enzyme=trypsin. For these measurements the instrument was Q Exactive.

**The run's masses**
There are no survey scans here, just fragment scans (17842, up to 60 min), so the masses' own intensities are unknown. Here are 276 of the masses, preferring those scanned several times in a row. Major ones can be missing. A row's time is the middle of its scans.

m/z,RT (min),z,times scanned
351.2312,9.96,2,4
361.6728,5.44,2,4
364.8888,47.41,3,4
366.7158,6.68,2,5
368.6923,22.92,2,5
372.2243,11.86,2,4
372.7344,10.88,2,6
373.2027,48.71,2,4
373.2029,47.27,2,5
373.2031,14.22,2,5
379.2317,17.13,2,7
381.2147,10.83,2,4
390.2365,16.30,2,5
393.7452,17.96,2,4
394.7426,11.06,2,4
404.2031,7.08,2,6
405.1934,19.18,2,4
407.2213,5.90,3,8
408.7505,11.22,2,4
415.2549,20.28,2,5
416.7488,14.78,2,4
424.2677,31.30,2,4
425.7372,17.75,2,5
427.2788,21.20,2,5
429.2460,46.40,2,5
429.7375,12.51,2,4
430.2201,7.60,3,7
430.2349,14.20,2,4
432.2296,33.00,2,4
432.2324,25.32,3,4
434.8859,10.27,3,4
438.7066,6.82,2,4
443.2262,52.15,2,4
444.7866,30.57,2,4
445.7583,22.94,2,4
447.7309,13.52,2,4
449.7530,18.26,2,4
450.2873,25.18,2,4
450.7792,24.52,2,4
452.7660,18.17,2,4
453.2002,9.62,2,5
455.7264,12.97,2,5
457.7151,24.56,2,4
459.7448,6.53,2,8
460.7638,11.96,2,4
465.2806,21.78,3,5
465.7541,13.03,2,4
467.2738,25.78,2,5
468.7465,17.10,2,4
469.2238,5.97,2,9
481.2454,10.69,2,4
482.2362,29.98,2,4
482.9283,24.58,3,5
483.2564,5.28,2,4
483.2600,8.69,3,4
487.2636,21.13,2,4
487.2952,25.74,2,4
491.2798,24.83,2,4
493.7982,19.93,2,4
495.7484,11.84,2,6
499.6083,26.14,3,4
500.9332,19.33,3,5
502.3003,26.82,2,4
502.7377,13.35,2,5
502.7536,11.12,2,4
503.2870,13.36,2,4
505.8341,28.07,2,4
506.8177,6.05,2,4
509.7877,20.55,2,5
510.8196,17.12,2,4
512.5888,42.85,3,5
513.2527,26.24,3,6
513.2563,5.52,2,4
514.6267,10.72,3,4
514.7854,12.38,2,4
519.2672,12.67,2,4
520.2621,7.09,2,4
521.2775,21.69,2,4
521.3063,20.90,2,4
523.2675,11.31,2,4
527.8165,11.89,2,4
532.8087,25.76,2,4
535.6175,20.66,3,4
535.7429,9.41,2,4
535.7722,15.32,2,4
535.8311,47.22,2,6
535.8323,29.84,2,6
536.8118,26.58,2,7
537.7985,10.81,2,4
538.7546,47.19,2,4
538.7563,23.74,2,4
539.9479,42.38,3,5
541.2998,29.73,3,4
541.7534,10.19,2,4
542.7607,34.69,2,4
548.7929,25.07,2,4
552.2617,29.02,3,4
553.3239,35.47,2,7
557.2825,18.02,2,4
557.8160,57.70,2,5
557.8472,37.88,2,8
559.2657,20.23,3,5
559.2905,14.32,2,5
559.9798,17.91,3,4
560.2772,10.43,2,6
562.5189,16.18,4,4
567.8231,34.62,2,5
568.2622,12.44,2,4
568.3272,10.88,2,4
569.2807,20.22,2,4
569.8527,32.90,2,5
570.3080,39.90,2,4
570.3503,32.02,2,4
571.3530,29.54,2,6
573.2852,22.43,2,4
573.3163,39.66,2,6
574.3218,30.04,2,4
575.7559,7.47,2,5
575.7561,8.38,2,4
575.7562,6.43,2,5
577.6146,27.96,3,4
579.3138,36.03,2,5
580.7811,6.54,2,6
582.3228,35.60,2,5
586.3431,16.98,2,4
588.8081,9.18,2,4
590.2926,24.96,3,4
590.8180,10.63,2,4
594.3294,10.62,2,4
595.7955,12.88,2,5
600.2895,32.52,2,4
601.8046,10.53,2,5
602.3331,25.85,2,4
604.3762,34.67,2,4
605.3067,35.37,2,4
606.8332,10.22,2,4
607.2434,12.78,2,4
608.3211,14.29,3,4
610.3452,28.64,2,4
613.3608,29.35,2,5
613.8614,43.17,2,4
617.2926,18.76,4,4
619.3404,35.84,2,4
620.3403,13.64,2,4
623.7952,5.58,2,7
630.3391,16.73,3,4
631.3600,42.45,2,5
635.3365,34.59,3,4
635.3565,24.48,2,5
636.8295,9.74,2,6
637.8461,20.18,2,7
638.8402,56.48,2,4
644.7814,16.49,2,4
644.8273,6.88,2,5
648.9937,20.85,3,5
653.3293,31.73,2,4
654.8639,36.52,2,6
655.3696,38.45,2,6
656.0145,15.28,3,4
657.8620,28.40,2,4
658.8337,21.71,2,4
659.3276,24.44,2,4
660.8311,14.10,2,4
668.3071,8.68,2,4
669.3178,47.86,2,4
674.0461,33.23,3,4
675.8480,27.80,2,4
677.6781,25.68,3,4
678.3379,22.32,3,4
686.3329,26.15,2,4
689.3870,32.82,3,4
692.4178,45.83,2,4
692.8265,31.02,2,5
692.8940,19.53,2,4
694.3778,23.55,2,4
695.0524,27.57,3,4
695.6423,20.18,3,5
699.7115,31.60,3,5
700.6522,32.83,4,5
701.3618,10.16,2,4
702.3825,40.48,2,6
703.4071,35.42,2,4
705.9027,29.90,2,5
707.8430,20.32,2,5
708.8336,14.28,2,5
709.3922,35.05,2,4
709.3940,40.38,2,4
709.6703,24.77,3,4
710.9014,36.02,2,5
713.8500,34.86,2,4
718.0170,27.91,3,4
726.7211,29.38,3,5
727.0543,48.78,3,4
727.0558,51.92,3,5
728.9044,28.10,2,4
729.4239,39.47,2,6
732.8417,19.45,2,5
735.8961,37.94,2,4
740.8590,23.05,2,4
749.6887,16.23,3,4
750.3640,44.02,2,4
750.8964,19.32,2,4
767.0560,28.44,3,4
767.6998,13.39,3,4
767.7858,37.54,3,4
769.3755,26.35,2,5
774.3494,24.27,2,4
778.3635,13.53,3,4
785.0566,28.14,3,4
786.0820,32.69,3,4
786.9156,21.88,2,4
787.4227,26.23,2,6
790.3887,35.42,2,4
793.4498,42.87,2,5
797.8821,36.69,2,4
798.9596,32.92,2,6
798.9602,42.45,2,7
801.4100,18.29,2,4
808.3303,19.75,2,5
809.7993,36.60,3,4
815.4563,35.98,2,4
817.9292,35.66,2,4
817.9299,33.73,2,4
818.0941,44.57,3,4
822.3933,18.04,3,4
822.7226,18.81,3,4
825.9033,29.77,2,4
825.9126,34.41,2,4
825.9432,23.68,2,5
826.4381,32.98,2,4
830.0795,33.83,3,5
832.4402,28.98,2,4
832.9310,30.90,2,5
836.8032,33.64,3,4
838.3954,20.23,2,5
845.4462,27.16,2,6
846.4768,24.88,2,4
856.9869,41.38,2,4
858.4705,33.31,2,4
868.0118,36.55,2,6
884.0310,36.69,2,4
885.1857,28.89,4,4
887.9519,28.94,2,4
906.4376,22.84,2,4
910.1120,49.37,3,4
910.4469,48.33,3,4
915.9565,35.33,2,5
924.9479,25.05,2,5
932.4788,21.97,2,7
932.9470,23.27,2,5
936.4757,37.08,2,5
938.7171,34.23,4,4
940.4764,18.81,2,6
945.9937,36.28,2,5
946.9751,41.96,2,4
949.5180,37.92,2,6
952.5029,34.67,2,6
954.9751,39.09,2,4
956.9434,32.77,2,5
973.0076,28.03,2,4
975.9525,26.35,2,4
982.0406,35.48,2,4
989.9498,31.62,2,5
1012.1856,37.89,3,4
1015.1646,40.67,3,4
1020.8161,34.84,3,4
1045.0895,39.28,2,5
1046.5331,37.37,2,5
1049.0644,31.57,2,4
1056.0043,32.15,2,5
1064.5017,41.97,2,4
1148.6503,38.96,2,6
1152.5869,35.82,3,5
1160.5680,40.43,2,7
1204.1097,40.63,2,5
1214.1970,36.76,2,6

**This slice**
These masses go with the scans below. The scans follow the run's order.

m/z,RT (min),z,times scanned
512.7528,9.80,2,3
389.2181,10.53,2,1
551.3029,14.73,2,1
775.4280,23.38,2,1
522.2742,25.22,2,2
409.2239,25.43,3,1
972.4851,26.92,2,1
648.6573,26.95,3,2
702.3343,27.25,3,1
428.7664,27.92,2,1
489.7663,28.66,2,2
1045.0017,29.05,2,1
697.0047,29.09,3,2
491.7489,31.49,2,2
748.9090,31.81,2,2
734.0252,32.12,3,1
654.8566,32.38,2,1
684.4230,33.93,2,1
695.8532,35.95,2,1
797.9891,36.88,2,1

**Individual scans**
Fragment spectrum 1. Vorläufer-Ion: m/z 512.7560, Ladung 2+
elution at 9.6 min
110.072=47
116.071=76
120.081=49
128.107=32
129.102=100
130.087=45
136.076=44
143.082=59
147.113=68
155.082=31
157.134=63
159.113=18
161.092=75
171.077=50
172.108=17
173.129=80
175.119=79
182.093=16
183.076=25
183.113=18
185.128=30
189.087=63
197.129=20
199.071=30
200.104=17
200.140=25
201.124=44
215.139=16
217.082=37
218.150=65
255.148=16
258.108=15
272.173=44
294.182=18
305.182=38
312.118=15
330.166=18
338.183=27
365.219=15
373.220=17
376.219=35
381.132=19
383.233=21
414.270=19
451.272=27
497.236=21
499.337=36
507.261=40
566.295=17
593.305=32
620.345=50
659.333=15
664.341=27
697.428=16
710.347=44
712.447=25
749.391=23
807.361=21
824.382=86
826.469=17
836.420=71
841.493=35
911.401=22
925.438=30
Top candidate: VTNGSDLYR
Probability correct: 0.99
Labelled peaks: 136.076 is imm. Y | 173.129 is a_2 | 175.119 is y_1 | 183.113 is b_2-H2O | 201.124 is b_2 | 338.183 is y_2 | 566.295 is y_4 | 710.347 is y_6 | 807.361 is y_7-NH3 | 925.438 is y_8

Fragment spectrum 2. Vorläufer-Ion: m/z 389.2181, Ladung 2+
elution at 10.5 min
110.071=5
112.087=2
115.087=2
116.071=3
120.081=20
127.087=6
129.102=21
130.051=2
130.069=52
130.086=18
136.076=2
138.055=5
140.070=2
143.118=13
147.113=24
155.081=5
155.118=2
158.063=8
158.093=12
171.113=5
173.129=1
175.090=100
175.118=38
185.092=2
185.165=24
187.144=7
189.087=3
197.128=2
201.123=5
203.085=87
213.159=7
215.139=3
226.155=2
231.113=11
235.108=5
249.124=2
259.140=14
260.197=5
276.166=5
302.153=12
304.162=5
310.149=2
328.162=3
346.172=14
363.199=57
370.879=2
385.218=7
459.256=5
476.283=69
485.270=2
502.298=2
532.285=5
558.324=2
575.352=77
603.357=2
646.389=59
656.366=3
Top candidate: MAVISTR
Probability correct: 0.99
Labelled peaks: 112.087 is imm. R-NH3 | 143.118 is int(AV-CO) | 158.093 is y_1-NH3 | 171.113 is int(AV) | 173.129 is int(IS-CO) | 175.090 is a_2 | 175.118 is y_1 | 185.165 is int(VI-CO) | 189.087 is int(ST) | 201.123 is int(IS) | 203.085 is b_2 | 213.159 is int(VI) | 259.140 is y_2-NH3 | 276.166 is y_2 | 302.153 is b_3 | 346.172 is y_3-NH3 | 363.199 is y_3 | 459.256 is y_4-NH3 | 476.283 is y_4 | 558.324 is y_5-NH3 | 575.352 is y_5 | 646.389 is y_6

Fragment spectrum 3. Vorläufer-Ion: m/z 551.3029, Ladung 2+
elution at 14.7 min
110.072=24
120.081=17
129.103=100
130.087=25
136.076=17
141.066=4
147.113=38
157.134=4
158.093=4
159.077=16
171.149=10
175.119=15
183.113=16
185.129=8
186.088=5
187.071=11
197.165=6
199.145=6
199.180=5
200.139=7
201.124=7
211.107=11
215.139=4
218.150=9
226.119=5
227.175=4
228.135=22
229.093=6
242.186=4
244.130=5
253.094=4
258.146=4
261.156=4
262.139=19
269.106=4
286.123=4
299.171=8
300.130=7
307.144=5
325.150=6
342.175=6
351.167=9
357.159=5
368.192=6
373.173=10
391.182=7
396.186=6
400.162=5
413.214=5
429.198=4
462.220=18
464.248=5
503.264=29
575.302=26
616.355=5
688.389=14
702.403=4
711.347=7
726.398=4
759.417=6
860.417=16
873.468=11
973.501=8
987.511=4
Top candidate: no reliable match
Part of the spectrum fits: LNNAILAEDK [z=2] - 147.113 is y_1 | 228.135 is b_2 | 262.139 is y_2 | 342.175 is b_3 | 391.182 is y_3 | 413.214 is b_4 | 462.220 is y_4 | 575.302 is y_5 | 688.389 is y_6 | 873.468 is y_8 | 987.511 is y_9

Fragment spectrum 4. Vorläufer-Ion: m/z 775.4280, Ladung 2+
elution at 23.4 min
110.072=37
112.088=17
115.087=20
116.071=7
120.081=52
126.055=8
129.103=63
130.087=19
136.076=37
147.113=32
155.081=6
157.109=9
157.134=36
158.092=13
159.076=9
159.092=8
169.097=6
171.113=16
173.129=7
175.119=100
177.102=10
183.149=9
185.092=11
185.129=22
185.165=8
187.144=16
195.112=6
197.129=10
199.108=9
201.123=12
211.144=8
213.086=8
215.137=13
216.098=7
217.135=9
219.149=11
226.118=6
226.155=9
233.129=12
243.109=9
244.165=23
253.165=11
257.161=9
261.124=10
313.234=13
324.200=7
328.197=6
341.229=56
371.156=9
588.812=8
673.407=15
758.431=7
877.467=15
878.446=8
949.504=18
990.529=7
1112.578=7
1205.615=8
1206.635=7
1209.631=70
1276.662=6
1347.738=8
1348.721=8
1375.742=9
Top candidate: ALRPYFELTNAVR
Probability correct: 0.99
Labelled peaks: 112.088 is imm. R-NH3 | 120.081 is imm. F | 136.076 is imm. Y | 157.109 is y_1-H2O | 157.134 is a_2 | 158.092 is y_1-NH3 | 171.113 is int(AV) | 175.119 is y_1 | 185.129 is b_2 | 187.144 is int(LT-CO) | 197.129 is int(LT-H2O) | 215.137 is int(LT) | 216.098 is int(TN) | 233.129 is int(PY-CO) | 257.161 is y_2-NH3 | 261.124 is int(PY) | 313.234 is a_3 | 324.200 is b_3-NH3 | 328.197 is y_3-NH3 | 341.229 is b_3 | 673.407 is y_6 | 877.467 is b_7 | 949.504 is y_8 | 990.529 is b_8 | 1112.578 is y_9 | 1205.615 is b_10 | 1209.631 is y_10 | 1276.662 is b_11 | 1347.738 is y_11-H2O | 1348.721 is y_11-NH3 | 1375.742 is b_12

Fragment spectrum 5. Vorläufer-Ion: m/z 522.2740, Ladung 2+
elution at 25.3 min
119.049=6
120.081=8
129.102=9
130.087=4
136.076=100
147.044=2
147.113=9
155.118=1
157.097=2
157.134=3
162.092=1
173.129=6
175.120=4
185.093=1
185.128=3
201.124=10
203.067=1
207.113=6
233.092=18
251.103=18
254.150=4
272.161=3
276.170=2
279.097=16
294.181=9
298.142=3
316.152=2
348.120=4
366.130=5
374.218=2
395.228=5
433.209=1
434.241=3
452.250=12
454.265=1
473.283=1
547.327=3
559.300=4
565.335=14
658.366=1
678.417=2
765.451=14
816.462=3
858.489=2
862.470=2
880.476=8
Top candidate: YDSILGTFK
Probability correct: 0.99
Labelled peaks: 120.081 is imm. F | 129.102 is y_1-H2O | 130.087 is y_1-NH3 | 136.076 is imm. Y | 147.113 is y_1 | 173.129 is int(SI-CO) | 201.124 is int(SI) | 203.067 is int(DS) | 251.103 is a_2 | 254.150 is int(LGT-H2O) | 272.161 is int(LGT) | 276.170 is y_2-H2O | 279.097 is b_2 | 294.181 is y_2 | 298.142 is int(DSI-H2O) | 316.152 is int(DSI) | 348.120 is b_3-H2O | 366.130 is b_3 | 395.228 is y_3 | 434.241 is y_4-H2O | 452.250 is y_4 | 547.327 is y_5-H2O | 565.335 is y_5 | 678.417 is y_6 | 765.451 is y_7 | 862.470 is y_8-H2O | 880.476 is y_8

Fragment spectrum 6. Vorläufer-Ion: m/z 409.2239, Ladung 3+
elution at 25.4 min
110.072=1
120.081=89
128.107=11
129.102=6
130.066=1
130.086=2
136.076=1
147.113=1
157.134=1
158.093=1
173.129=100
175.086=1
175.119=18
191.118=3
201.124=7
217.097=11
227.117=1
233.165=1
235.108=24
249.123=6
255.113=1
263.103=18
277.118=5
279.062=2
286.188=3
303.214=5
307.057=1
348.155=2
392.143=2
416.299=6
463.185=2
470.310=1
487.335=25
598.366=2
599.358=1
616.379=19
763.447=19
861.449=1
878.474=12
Top candidate: SIFDFEAIRK
Probability correct: 0.99
Labelled peaks: 120.081 is imm. F | 129.102 is y_1-H2O | 130.086 is y_1-NH3 | 147.113 is y_1 | 173.129 is a_2 | 201.124 is b_2 | 235.108 is int(FD-CO) | 249.123 is int(FE-CO) | 263.103 is int(FD) | 277.118 is int(FE) | 286.188 is y_2-NH3 | 303.214 is y_2 | 348.155 is int(FEA) | 392.143 is int(DFE) | 416.299 is y_3 | 463.185 is int(DFEA) | 470.310 is y_4-NH3 | 487.335 is y_4 | 598.366 is y_5-H2O | 616.379 is y_5 | 763.447 is y_6 | 861.449 is y_7-NH3 | 878.474 is y_7

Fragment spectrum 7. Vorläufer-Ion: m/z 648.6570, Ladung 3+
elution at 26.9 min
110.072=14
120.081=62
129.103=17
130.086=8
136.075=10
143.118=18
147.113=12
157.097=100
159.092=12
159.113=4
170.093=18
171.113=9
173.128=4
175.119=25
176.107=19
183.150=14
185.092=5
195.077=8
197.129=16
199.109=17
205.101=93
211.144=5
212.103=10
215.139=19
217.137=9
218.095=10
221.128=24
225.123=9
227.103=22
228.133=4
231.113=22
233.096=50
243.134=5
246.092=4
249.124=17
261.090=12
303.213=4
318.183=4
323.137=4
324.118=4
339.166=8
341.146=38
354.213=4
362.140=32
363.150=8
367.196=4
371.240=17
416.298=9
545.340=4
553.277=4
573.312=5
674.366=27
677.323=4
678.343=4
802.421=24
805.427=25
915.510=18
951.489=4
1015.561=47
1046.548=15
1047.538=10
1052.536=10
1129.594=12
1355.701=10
Top candidate: unknown

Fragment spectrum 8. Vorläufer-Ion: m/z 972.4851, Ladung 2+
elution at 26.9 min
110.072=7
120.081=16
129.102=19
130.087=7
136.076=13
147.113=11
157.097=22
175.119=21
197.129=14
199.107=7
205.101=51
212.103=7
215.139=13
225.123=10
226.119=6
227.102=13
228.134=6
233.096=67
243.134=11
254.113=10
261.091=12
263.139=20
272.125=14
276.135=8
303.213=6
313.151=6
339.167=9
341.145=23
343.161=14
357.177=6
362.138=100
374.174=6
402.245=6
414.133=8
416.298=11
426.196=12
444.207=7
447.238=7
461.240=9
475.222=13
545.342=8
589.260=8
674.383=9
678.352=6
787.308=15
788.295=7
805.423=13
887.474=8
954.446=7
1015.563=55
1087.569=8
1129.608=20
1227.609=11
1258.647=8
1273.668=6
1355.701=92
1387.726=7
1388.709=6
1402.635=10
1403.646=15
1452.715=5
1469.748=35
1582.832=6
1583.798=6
Top candidate: unknown

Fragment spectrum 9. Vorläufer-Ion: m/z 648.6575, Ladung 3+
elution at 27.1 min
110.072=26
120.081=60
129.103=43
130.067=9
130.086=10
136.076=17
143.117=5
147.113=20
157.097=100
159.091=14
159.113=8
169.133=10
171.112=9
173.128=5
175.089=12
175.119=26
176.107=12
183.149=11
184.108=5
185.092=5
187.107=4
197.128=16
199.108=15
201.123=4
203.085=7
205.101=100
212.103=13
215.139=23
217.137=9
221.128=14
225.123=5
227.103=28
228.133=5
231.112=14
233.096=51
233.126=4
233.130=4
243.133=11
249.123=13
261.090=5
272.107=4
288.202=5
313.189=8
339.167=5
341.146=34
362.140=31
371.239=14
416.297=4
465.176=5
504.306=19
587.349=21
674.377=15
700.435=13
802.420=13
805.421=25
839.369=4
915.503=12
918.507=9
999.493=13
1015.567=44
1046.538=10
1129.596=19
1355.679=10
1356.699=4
Top candidate: no reliable match

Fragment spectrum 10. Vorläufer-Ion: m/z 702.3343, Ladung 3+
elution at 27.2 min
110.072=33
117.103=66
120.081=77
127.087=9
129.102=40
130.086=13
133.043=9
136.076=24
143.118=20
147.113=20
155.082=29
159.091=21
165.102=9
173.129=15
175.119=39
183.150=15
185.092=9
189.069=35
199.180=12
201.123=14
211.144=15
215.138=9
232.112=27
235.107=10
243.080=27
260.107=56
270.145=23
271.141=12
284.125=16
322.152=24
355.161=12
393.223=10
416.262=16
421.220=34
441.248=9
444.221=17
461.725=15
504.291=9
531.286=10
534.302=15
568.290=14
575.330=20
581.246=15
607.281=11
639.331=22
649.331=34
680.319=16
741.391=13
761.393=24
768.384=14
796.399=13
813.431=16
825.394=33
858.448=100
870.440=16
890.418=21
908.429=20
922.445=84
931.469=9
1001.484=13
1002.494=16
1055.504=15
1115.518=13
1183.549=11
Top candidate: VC[Carbamidomethyl]PSHVLDFQPGEAFM[Oxidation]VR
Probability correct: 0.99
Labelled peaks: 110.072 is imm. H | 120.081 is imm. F | 133.043 is imm. C(cam) | 175.119 is y_1 | 232.112 is a_2 | 260.107 is b_2 | 284.125 is int(PGE) | 322.152 is int(PSH) | 355.161 is int(PGEA) | 421.220 is y_3 | 461.725 is y_8++ | 504.291 is y_4-CH4SO | 534.302 is int(PSHVL) | 568.290 is y_4 | 575.330 is y_5-CH4SO | 581.246 is b_5 | 639.331 is y_5 | 649.331 is int(PSHVLD) | 680.319 is b_6 | 761.393 is y_7-CH4SO | 825.394 is y_7 | 858.448 is y_8-CH4SO | 890.418 is b_8-H2O | 908.429 is b_8 | 922.445 is y_8 | 1055.504 is b_9 | 1183.549 is b_10

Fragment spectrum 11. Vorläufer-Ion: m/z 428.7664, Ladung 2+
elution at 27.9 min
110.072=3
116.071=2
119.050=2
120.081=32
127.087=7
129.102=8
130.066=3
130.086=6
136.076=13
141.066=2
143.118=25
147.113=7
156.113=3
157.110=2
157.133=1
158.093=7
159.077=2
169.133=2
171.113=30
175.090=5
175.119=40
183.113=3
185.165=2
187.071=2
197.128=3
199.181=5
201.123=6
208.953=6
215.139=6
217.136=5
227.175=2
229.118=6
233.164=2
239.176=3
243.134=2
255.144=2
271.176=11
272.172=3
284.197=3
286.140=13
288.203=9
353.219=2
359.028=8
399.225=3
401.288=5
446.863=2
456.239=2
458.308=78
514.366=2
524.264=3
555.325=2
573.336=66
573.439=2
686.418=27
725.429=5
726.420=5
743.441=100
Top candidate: LGLDGLLR
Probability correct: 0.99
Labelled peaks: 143.118 is a_2 | 157.110 is y_1-H2O | 158.093 is y_1-NH3 | 171.113 is b_2 | 175.119 is y_1 | 199.181 is int(LL-CO) | 201.123 is int(LD-CO) | 227.175 is int(LL) | 229.118 is int(LD) | 271.176 is y_2-NH3 | 284.197 is b_3 | 286.140 is int(GLD) | 288.203 is y_2 | 399.225 is b_4 | 401.288 is y_3 | 458.308 is y_4 | 555.325 is y_5-H2O | 573.336 is y_5 | 686.418 is y_6 | 725.429 is y_7-H2O | 726.420 is y_7-NH3 | 743.441 is y_7

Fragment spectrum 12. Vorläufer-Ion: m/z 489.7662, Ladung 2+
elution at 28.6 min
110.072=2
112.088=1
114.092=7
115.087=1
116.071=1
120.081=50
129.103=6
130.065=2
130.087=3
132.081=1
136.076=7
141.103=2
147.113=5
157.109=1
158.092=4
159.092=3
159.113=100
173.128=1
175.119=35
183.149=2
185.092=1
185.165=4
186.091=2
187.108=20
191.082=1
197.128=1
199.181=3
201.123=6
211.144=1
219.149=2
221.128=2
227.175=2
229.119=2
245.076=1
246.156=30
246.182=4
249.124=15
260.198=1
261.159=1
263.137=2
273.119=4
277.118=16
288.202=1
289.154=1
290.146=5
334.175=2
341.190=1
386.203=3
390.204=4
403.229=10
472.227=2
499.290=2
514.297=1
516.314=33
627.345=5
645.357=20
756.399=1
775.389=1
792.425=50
Top candidate: SVFEIIDR
Probability correct: 0.55
Alternatives: SVFELLDR (prob. 0.30); SVFEILDR (prob. 0.10)
Labelled peaks, assuming the first: 112.088 is imm. R-NH3 | 120.081 is imm. F | 157.109 is y_1-H2O | 158.092 is y_1-NH3 | 159.113 is a_2 | 175.119 is y_1 | 187.108 is b_2 | 199.181 is int(II-CO) | 201.123 is int(ID-CO) | 227.175 is int(II) | 229.119 is int(ID) | 249.124 is int(FE-CO) | 273.119 is y_2-NH3 | 277.118 is int(FE) | 290.146 is y_2 | 334.175 is b_3 | 386.203 is y_3-NH3 | 390.204 is int(FEI) | 403.229 is y_3 | 499.290 is y_4-NH3 | 516.314 is y_4 | 627.345 is y_5-H2O | 645.357 is y_5 | 792.425 is y_6

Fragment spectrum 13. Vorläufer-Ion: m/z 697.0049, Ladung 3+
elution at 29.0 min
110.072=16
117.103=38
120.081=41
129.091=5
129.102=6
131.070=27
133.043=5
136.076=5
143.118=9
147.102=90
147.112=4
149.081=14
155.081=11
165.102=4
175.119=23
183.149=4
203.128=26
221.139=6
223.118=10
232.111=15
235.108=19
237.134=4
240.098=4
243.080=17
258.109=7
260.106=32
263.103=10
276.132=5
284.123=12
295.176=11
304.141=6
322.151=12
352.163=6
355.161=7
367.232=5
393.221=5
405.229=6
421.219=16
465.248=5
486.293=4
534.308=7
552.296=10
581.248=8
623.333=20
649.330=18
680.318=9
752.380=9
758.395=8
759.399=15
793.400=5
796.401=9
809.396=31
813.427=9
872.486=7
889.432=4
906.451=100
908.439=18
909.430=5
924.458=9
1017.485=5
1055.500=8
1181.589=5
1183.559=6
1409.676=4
Relative to scan 10, the neutral mass is about 15.99 Da lighter. Recurring here: that scan's b_2, b_5, b_6, b_8, b_9, b_10 and y_1. Moved by the same mass: that scan's y_3 to 405.229, y_4 to 552.296, y_5 to 623.333, y_7 to 809.396, y_8 to 906.451.
Top candidate: VC[Carbamidomethyl]PSHVLDFQPGEAFMVR
Probability correct: 0.99
Labelled peaks: 110.072 is imm. H | 120.081 is imm. F | 133.043 is imm. C(cam) | 155.081 is int(PG) | 175.119 is y_1 | 232.111 is a_2 | 235.108 is int(DF-CO) | 237.134 is int(HV) | 240.098 is int(GEA-H2O) | 258.109 is int(GEA) | 260.106 is b_2 | 263.103 is int(DF) | 276.132 is int(FQ) | 284.123 is int(PGE) | 304.141 is int(PSH-H2O) | 322.151 is int(PSH) | 355.161 is int(PGEA) | 405.229 is y_3 | 421.219 is int(PSHV) | 465.248 is int(HVLD) | 552.296 is y_4 | 581.248 is b_5 | 623.333 is y_5 | 649.330 is int(PSHVLD) | 680.318 is b_6 | 752.380 is y_6 | 793.400 is b_7 | 809.396 is y_7 | 889.432 is y_8-NH3 | 906.451 is y_8 | 908.439 is b_8 | 1017.485 is y_9-NH3 | 1055.500 is b_9 | 1181.589 is y_10 | 1183.559 is b_10 | 1409.676 is y_12

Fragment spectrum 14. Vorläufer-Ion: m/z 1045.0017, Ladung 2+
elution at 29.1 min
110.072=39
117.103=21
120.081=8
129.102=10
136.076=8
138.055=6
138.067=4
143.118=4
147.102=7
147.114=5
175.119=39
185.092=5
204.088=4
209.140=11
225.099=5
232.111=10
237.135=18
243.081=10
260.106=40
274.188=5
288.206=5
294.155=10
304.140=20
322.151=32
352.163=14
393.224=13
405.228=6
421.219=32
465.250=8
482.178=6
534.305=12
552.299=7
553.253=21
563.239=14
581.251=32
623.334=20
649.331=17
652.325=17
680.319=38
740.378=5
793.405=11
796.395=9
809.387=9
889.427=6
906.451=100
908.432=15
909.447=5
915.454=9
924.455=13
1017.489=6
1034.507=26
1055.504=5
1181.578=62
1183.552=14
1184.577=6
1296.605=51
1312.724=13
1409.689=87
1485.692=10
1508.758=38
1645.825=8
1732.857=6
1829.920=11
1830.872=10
The same neutral mass as scan 13, in a different charge state and at about the same time. Shared peaks include scan 13's b_10, y_1, y_3, y_4, y_5, y_8, y_10 and y_12.
Top candidate: VC[Carbamidomethyl]PSHVLDFQPGEAFMVR
Probability correct: 0.99
Labelled peaks: 110.072 is imm. H | 120.081 is imm. F | 175.119 is y_1 | 185.092 is int(PS) | 209.140 is int(HV-CO) | 225.099 is int(SH) | 232.111 is a_2 | 237.135 is int(HV) | 260.106 is b_2 | 274.188 is y_2 | 304.140 is int(PSH-H2O) | 322.151 is int(PSH) | 405.228 is y_3 | 421.219 is int(PSHV) | 482.178 is int(C[Carbamidomethyl]PSH) | 534.305 is int(PSHVL) | 552.299 is y_4 | 553.253 is a_5 | 563.239 is b_5-H2O | 581.251 is b_5 | 623.334 is y_5 | 649.331 is int(PSHVLD) | 652.325 is a_6 | 680.319 is b_6 | 793.405 is b_7 | 889.427 is y_8-NH3 | 906.451 is y_8 | 908.432 is b_8 | 915.454 is y_16++ | 1017.489 is y_9-NH3 | 1034.507 is y_9 | 1055.504 is b_9 | 1181.578 is y_10 | 1183.552 is b_10 | 1296.605 is y_11 | 1409.689 is y_12 | 1508.758 is y_13 | 1645.825 is y_14 | 1732.857 is y_15

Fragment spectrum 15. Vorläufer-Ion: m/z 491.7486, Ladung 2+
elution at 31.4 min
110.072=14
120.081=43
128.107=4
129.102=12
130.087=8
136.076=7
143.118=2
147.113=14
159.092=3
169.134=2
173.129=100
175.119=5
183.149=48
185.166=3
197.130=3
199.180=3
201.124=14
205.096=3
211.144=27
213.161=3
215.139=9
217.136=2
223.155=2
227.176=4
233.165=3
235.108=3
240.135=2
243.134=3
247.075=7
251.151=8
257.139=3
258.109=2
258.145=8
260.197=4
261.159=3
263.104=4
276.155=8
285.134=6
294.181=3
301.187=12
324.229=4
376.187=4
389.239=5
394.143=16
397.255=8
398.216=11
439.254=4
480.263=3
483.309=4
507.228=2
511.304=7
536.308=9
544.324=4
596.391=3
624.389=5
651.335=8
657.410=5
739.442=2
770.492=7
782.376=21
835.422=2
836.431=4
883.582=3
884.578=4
Top candidate: SLMDFLEK
Probability correct: 0.99
Labelled peaks: 120.081 is imm. F | 129.102 is y_1-H2O | 130.087 is y_1-NH3 | 147.113 is y_1 | 173.129 is a_2 | 201.124 is b_2 | 215.139 is int(LE-CO) | 233.165 is int(FL-CO) | 235.108 is int(DF-CO) | 243.134 is int(LE) | 247.075 is int(MD) | 258.145 is y_2-H2O | 261.159 is int(FL) | 263.104 is int(DF) | 276.155 is y_2 | 376.187 is int(DFL) | 389.239 is y_3 | 394.143 is int(MDF) | 507.228 is int(LMDF) | 536.308 is y_4 | 651.335 is y_5 | 782.376 is y_6

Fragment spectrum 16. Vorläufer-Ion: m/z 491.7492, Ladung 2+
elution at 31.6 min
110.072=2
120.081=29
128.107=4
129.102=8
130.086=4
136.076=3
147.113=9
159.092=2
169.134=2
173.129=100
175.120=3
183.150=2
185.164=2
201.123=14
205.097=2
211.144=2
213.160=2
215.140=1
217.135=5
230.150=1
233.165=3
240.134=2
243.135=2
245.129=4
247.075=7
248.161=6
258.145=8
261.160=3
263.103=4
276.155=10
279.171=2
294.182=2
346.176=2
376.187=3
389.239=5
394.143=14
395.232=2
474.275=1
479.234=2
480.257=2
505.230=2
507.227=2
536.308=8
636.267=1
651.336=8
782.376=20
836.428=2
The same precursor as scan 15 and at about the same time. Shared peaks include scan 15's b_2, y_1, y_2, y_3, y_4, y_5 and y_6.
Top candidate: SLMDFLEK
Probability correct: 0.99
Labelled peaks: 120.081 is imm. F | 129.102 is y_1-H2O | 130.086 is y_1-NH3 | 147.113 is y_1 | 173.129 is a_2 | 201.123 is b_2 | 215.140 is int(LE-CO) | 233.165 is int(FL-CO) | 243.135 is int(LE) | 247.075 is int(MD) | 258.145 is y_2-H2O | 261.160 is int(FL) | 263.103 is int(DF) | 276.155 is y_2 | 376.187 is int(DFL) | 389.239 is y_3 | 394.143 is int(MDF) | 505.230 is int(DFLE) | 507.227 is int(LMDF) | 536.308 is y_4 | 651.336 is y_5 | 782.376 is y_6

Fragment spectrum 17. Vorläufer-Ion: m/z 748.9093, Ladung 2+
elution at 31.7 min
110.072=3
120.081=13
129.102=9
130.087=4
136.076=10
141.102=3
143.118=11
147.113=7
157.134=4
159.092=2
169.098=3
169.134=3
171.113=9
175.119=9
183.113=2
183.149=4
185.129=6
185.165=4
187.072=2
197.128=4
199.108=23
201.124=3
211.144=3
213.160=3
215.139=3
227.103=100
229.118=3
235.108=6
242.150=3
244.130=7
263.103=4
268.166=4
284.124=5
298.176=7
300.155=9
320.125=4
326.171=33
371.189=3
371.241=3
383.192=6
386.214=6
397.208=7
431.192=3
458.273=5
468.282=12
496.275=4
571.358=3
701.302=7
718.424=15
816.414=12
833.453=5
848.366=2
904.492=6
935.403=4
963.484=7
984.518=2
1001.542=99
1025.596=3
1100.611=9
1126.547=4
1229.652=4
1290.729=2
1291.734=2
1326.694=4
Top candidate: not identified

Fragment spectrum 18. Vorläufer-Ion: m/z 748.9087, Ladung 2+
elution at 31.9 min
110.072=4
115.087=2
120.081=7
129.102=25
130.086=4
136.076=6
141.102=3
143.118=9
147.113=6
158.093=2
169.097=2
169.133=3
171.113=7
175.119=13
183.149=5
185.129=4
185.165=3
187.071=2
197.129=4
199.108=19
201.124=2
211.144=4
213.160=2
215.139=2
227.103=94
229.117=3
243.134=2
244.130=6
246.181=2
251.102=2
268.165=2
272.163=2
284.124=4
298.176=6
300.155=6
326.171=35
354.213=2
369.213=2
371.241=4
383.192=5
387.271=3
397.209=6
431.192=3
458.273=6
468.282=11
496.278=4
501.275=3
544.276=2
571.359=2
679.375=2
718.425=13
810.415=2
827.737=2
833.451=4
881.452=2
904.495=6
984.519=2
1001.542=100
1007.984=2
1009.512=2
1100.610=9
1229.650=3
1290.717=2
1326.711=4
Top candidate: no confident match

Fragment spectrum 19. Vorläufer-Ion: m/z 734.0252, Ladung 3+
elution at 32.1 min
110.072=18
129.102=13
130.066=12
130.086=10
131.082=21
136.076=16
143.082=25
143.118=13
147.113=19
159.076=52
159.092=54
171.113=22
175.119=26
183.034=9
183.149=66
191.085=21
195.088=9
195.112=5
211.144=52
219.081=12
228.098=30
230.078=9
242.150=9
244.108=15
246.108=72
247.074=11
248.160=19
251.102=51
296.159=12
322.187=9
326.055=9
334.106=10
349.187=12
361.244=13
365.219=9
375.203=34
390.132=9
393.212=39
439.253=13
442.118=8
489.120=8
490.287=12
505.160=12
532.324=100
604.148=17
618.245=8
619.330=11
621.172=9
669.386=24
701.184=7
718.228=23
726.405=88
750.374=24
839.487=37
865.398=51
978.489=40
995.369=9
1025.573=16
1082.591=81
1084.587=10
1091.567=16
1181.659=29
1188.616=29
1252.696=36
Top candidate: TGSMDNGDGIAVGWLGHPIFR
Probability correct: 0.99
Labelled peaks: 110.072 is imm. H | 131.082 is a_2 | 143.118 is int(GI-CO) | 159.076 is b_2 | 159.092 is imm. W | 171.113 is int(GI) | 175.119 is y_1 | 183.149 is int(PI-CO) | 191.085 is int(SM-CO) | 195.088 is int(GH) | 211.144 is int(PI) | 219.081 is int(SM) | 228.098 is b_3-H2O | 230.078 is int(DN) | 242.150 is int(GIA) | 244.108 is int(GW) | 246.108 is b_3 | 247.074 is int(MD) | 322.187 is y_2 | 334.106 is int(SMD) | 532.324 is y_4 | 669.386 is y_5 | 726.405 is y_6 | 839.487 is y_7 | 1025.573 is y_8 | 1082.591 is y_9 | 1181.659 is y_10 | 1252.696 is y_11

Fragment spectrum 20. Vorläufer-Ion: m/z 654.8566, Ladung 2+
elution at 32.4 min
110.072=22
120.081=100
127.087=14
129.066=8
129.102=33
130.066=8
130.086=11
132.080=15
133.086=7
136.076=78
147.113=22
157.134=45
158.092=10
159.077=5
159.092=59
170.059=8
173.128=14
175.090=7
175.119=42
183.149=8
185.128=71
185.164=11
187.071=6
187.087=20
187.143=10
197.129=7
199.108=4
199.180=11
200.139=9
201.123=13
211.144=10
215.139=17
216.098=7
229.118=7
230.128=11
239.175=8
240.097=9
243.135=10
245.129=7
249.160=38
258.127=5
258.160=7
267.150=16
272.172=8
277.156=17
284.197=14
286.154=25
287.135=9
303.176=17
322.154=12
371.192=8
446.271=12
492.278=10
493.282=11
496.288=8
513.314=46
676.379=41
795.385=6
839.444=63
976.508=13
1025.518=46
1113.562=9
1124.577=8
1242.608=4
Top candidate: ALVWYYPLAGR
Probability correct: 0.98
Labelled peaks: 129.066 is int(AG) | 136.076 is imm. Y | 157.134 is a_2 | 158.092 is y_1-NH3 | 159.092 is imm. W | 175.119 is y_1 | 183.149 is int(PL-CO) | 185.128 is b_2 | 211.144 is int(PL) | 284.197 is b_3 | 286.154 is y_3-NH3 | 303.176 is y_3 | 496.288 is y_5-NH3 | 513.314 is y_5 | 676.379 is y_6 | 839.444 is y_7 | 1025.518 is y_8

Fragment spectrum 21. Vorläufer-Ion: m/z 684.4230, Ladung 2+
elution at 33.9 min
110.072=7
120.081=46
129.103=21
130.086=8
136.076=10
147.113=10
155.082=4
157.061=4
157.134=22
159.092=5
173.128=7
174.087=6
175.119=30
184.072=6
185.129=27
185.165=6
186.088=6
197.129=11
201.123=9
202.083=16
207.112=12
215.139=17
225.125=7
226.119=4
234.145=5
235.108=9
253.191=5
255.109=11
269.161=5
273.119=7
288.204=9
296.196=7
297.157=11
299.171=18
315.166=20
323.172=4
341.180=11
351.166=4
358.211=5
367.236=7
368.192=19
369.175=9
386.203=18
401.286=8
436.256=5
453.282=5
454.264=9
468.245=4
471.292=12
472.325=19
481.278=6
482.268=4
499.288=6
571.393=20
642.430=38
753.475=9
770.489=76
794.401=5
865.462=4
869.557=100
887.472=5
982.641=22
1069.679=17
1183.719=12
Top candidate: no peptide assigned

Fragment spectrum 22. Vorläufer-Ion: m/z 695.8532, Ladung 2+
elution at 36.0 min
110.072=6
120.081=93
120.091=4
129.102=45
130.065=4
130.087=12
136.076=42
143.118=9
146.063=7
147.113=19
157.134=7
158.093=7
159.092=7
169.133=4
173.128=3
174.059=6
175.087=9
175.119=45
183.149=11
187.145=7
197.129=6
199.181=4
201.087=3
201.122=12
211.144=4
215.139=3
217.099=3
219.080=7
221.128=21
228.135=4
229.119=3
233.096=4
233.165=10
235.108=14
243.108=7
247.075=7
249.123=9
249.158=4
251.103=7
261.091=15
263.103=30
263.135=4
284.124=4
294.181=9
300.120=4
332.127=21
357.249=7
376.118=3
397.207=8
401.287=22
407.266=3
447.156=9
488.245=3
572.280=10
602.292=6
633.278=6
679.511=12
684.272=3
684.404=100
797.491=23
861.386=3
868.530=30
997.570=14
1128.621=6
Top candidate: FDMEALPADLLR
Probability correct: 0.99
Labelled peaks: 120.081 is imm. F | 158.093 is y_1-NH3 | 175.119 is y_1 | 183.149 is int(LP-CO) | 201.087 is int(EA) | 201.122 is int(DL-CO) | 211.144 is int(LP) | 219.080 is int(DM-CO) | 229.119 is int(DL) | 233.096 is int(ME-CO) | 235.108 is a_2 | 247.075 is int(DM) | 261.091 is int(ME) | 263.103 is b_2 | 284.124 is int(PAD) | 332.127 is int(MEA) | 376.118 is int(DME) | 397.207 is int(LPAD) | 401.287 is y_3 | 447.156 is int(DMEA) | 684.404 is y_6 | 797.491 is y_7 | 868.530 is y_8 | 997.570 is y_9 | 1128.621 is y_10

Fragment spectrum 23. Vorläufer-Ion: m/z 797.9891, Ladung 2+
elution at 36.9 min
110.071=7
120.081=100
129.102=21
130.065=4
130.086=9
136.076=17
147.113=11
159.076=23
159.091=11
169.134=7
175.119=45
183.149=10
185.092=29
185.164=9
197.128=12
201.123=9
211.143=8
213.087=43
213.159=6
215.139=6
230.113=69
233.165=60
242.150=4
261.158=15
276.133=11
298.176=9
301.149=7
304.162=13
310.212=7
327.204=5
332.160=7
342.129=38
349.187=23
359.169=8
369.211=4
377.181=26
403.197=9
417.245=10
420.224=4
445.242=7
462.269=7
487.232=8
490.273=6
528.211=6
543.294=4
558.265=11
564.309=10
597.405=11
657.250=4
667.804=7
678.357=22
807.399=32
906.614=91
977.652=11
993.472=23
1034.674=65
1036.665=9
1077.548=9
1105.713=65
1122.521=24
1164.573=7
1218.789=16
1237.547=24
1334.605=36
Top candidate: TGAFIAGAPVLPVILR
Probability correct: 0.99
Labelled peaks: 120.081 is imm. F | 159.076 is b_2 | 169.134 is int(PV-CO) | 175.119 is y_1 | 183.149 is int(LP-CO) | 185.164 is int(VL-CO) | 197.128 is int(PV) | 211.143 is int(LP) | 213.159 is int(VL) | 230.113 is b_3 | 242.150 is int(IAG) | 276.133 is int(GAF) | 310.212 is int(PVL) | 349.187 is a_4 | 359.169 is b_4-H2O | 377.181 is b_4 | 462.269 is a_5 | 490.273 is b_5 | 543.294 is b_6-H2O | 597.405 is y_5 | 906.614 is y_8 | 977.652 is y_9 | 1034.674 is y_10 | 1105.713 is y_11 | 1218.789 is y_12
Further peaks fit a co-eluting peptide: IFPDEWENFLER [z=2] - 261.158 is b_2 | 304.162 is y_2 | 417.245 is y_3 | 678.357 is y_5 | 807.399 is y_6 | 993.472 is y_7 | 1122.521 is y_8 | 1237.547 is y_9 | 1334.605 is y_10

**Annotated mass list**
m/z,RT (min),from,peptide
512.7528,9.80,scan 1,VTNGSDLYR
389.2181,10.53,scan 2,MAVISTR
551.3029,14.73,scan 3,unknown
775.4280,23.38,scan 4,ALRPYFELTNAVR
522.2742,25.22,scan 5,YDSILGTFK
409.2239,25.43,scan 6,SIFDFEAIRK
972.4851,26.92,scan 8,unknown
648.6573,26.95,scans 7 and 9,unknown
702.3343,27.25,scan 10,VC[Carbamidomethyl]PSHVLDFQPGEAFM[Oxidation]VR
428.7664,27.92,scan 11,LGLDGLLR
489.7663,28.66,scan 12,SVFEIIDR (I or L uncertain)
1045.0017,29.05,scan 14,VC[Carbamidomethyl]PSHVLDFQPGEAFMVR
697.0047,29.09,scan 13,VC[Carbamidomethyl]PSHVLDFQPGEAFMVR
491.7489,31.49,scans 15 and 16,SLMDFLEK
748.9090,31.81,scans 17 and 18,unknown
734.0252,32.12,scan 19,TGSMDNGDGIAVGWLGHPIFR
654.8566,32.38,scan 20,ALVWYYPLAGR
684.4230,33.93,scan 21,unknown
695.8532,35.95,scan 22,FDMEALPADLLR
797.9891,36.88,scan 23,TGAFIAGAPVLPVILR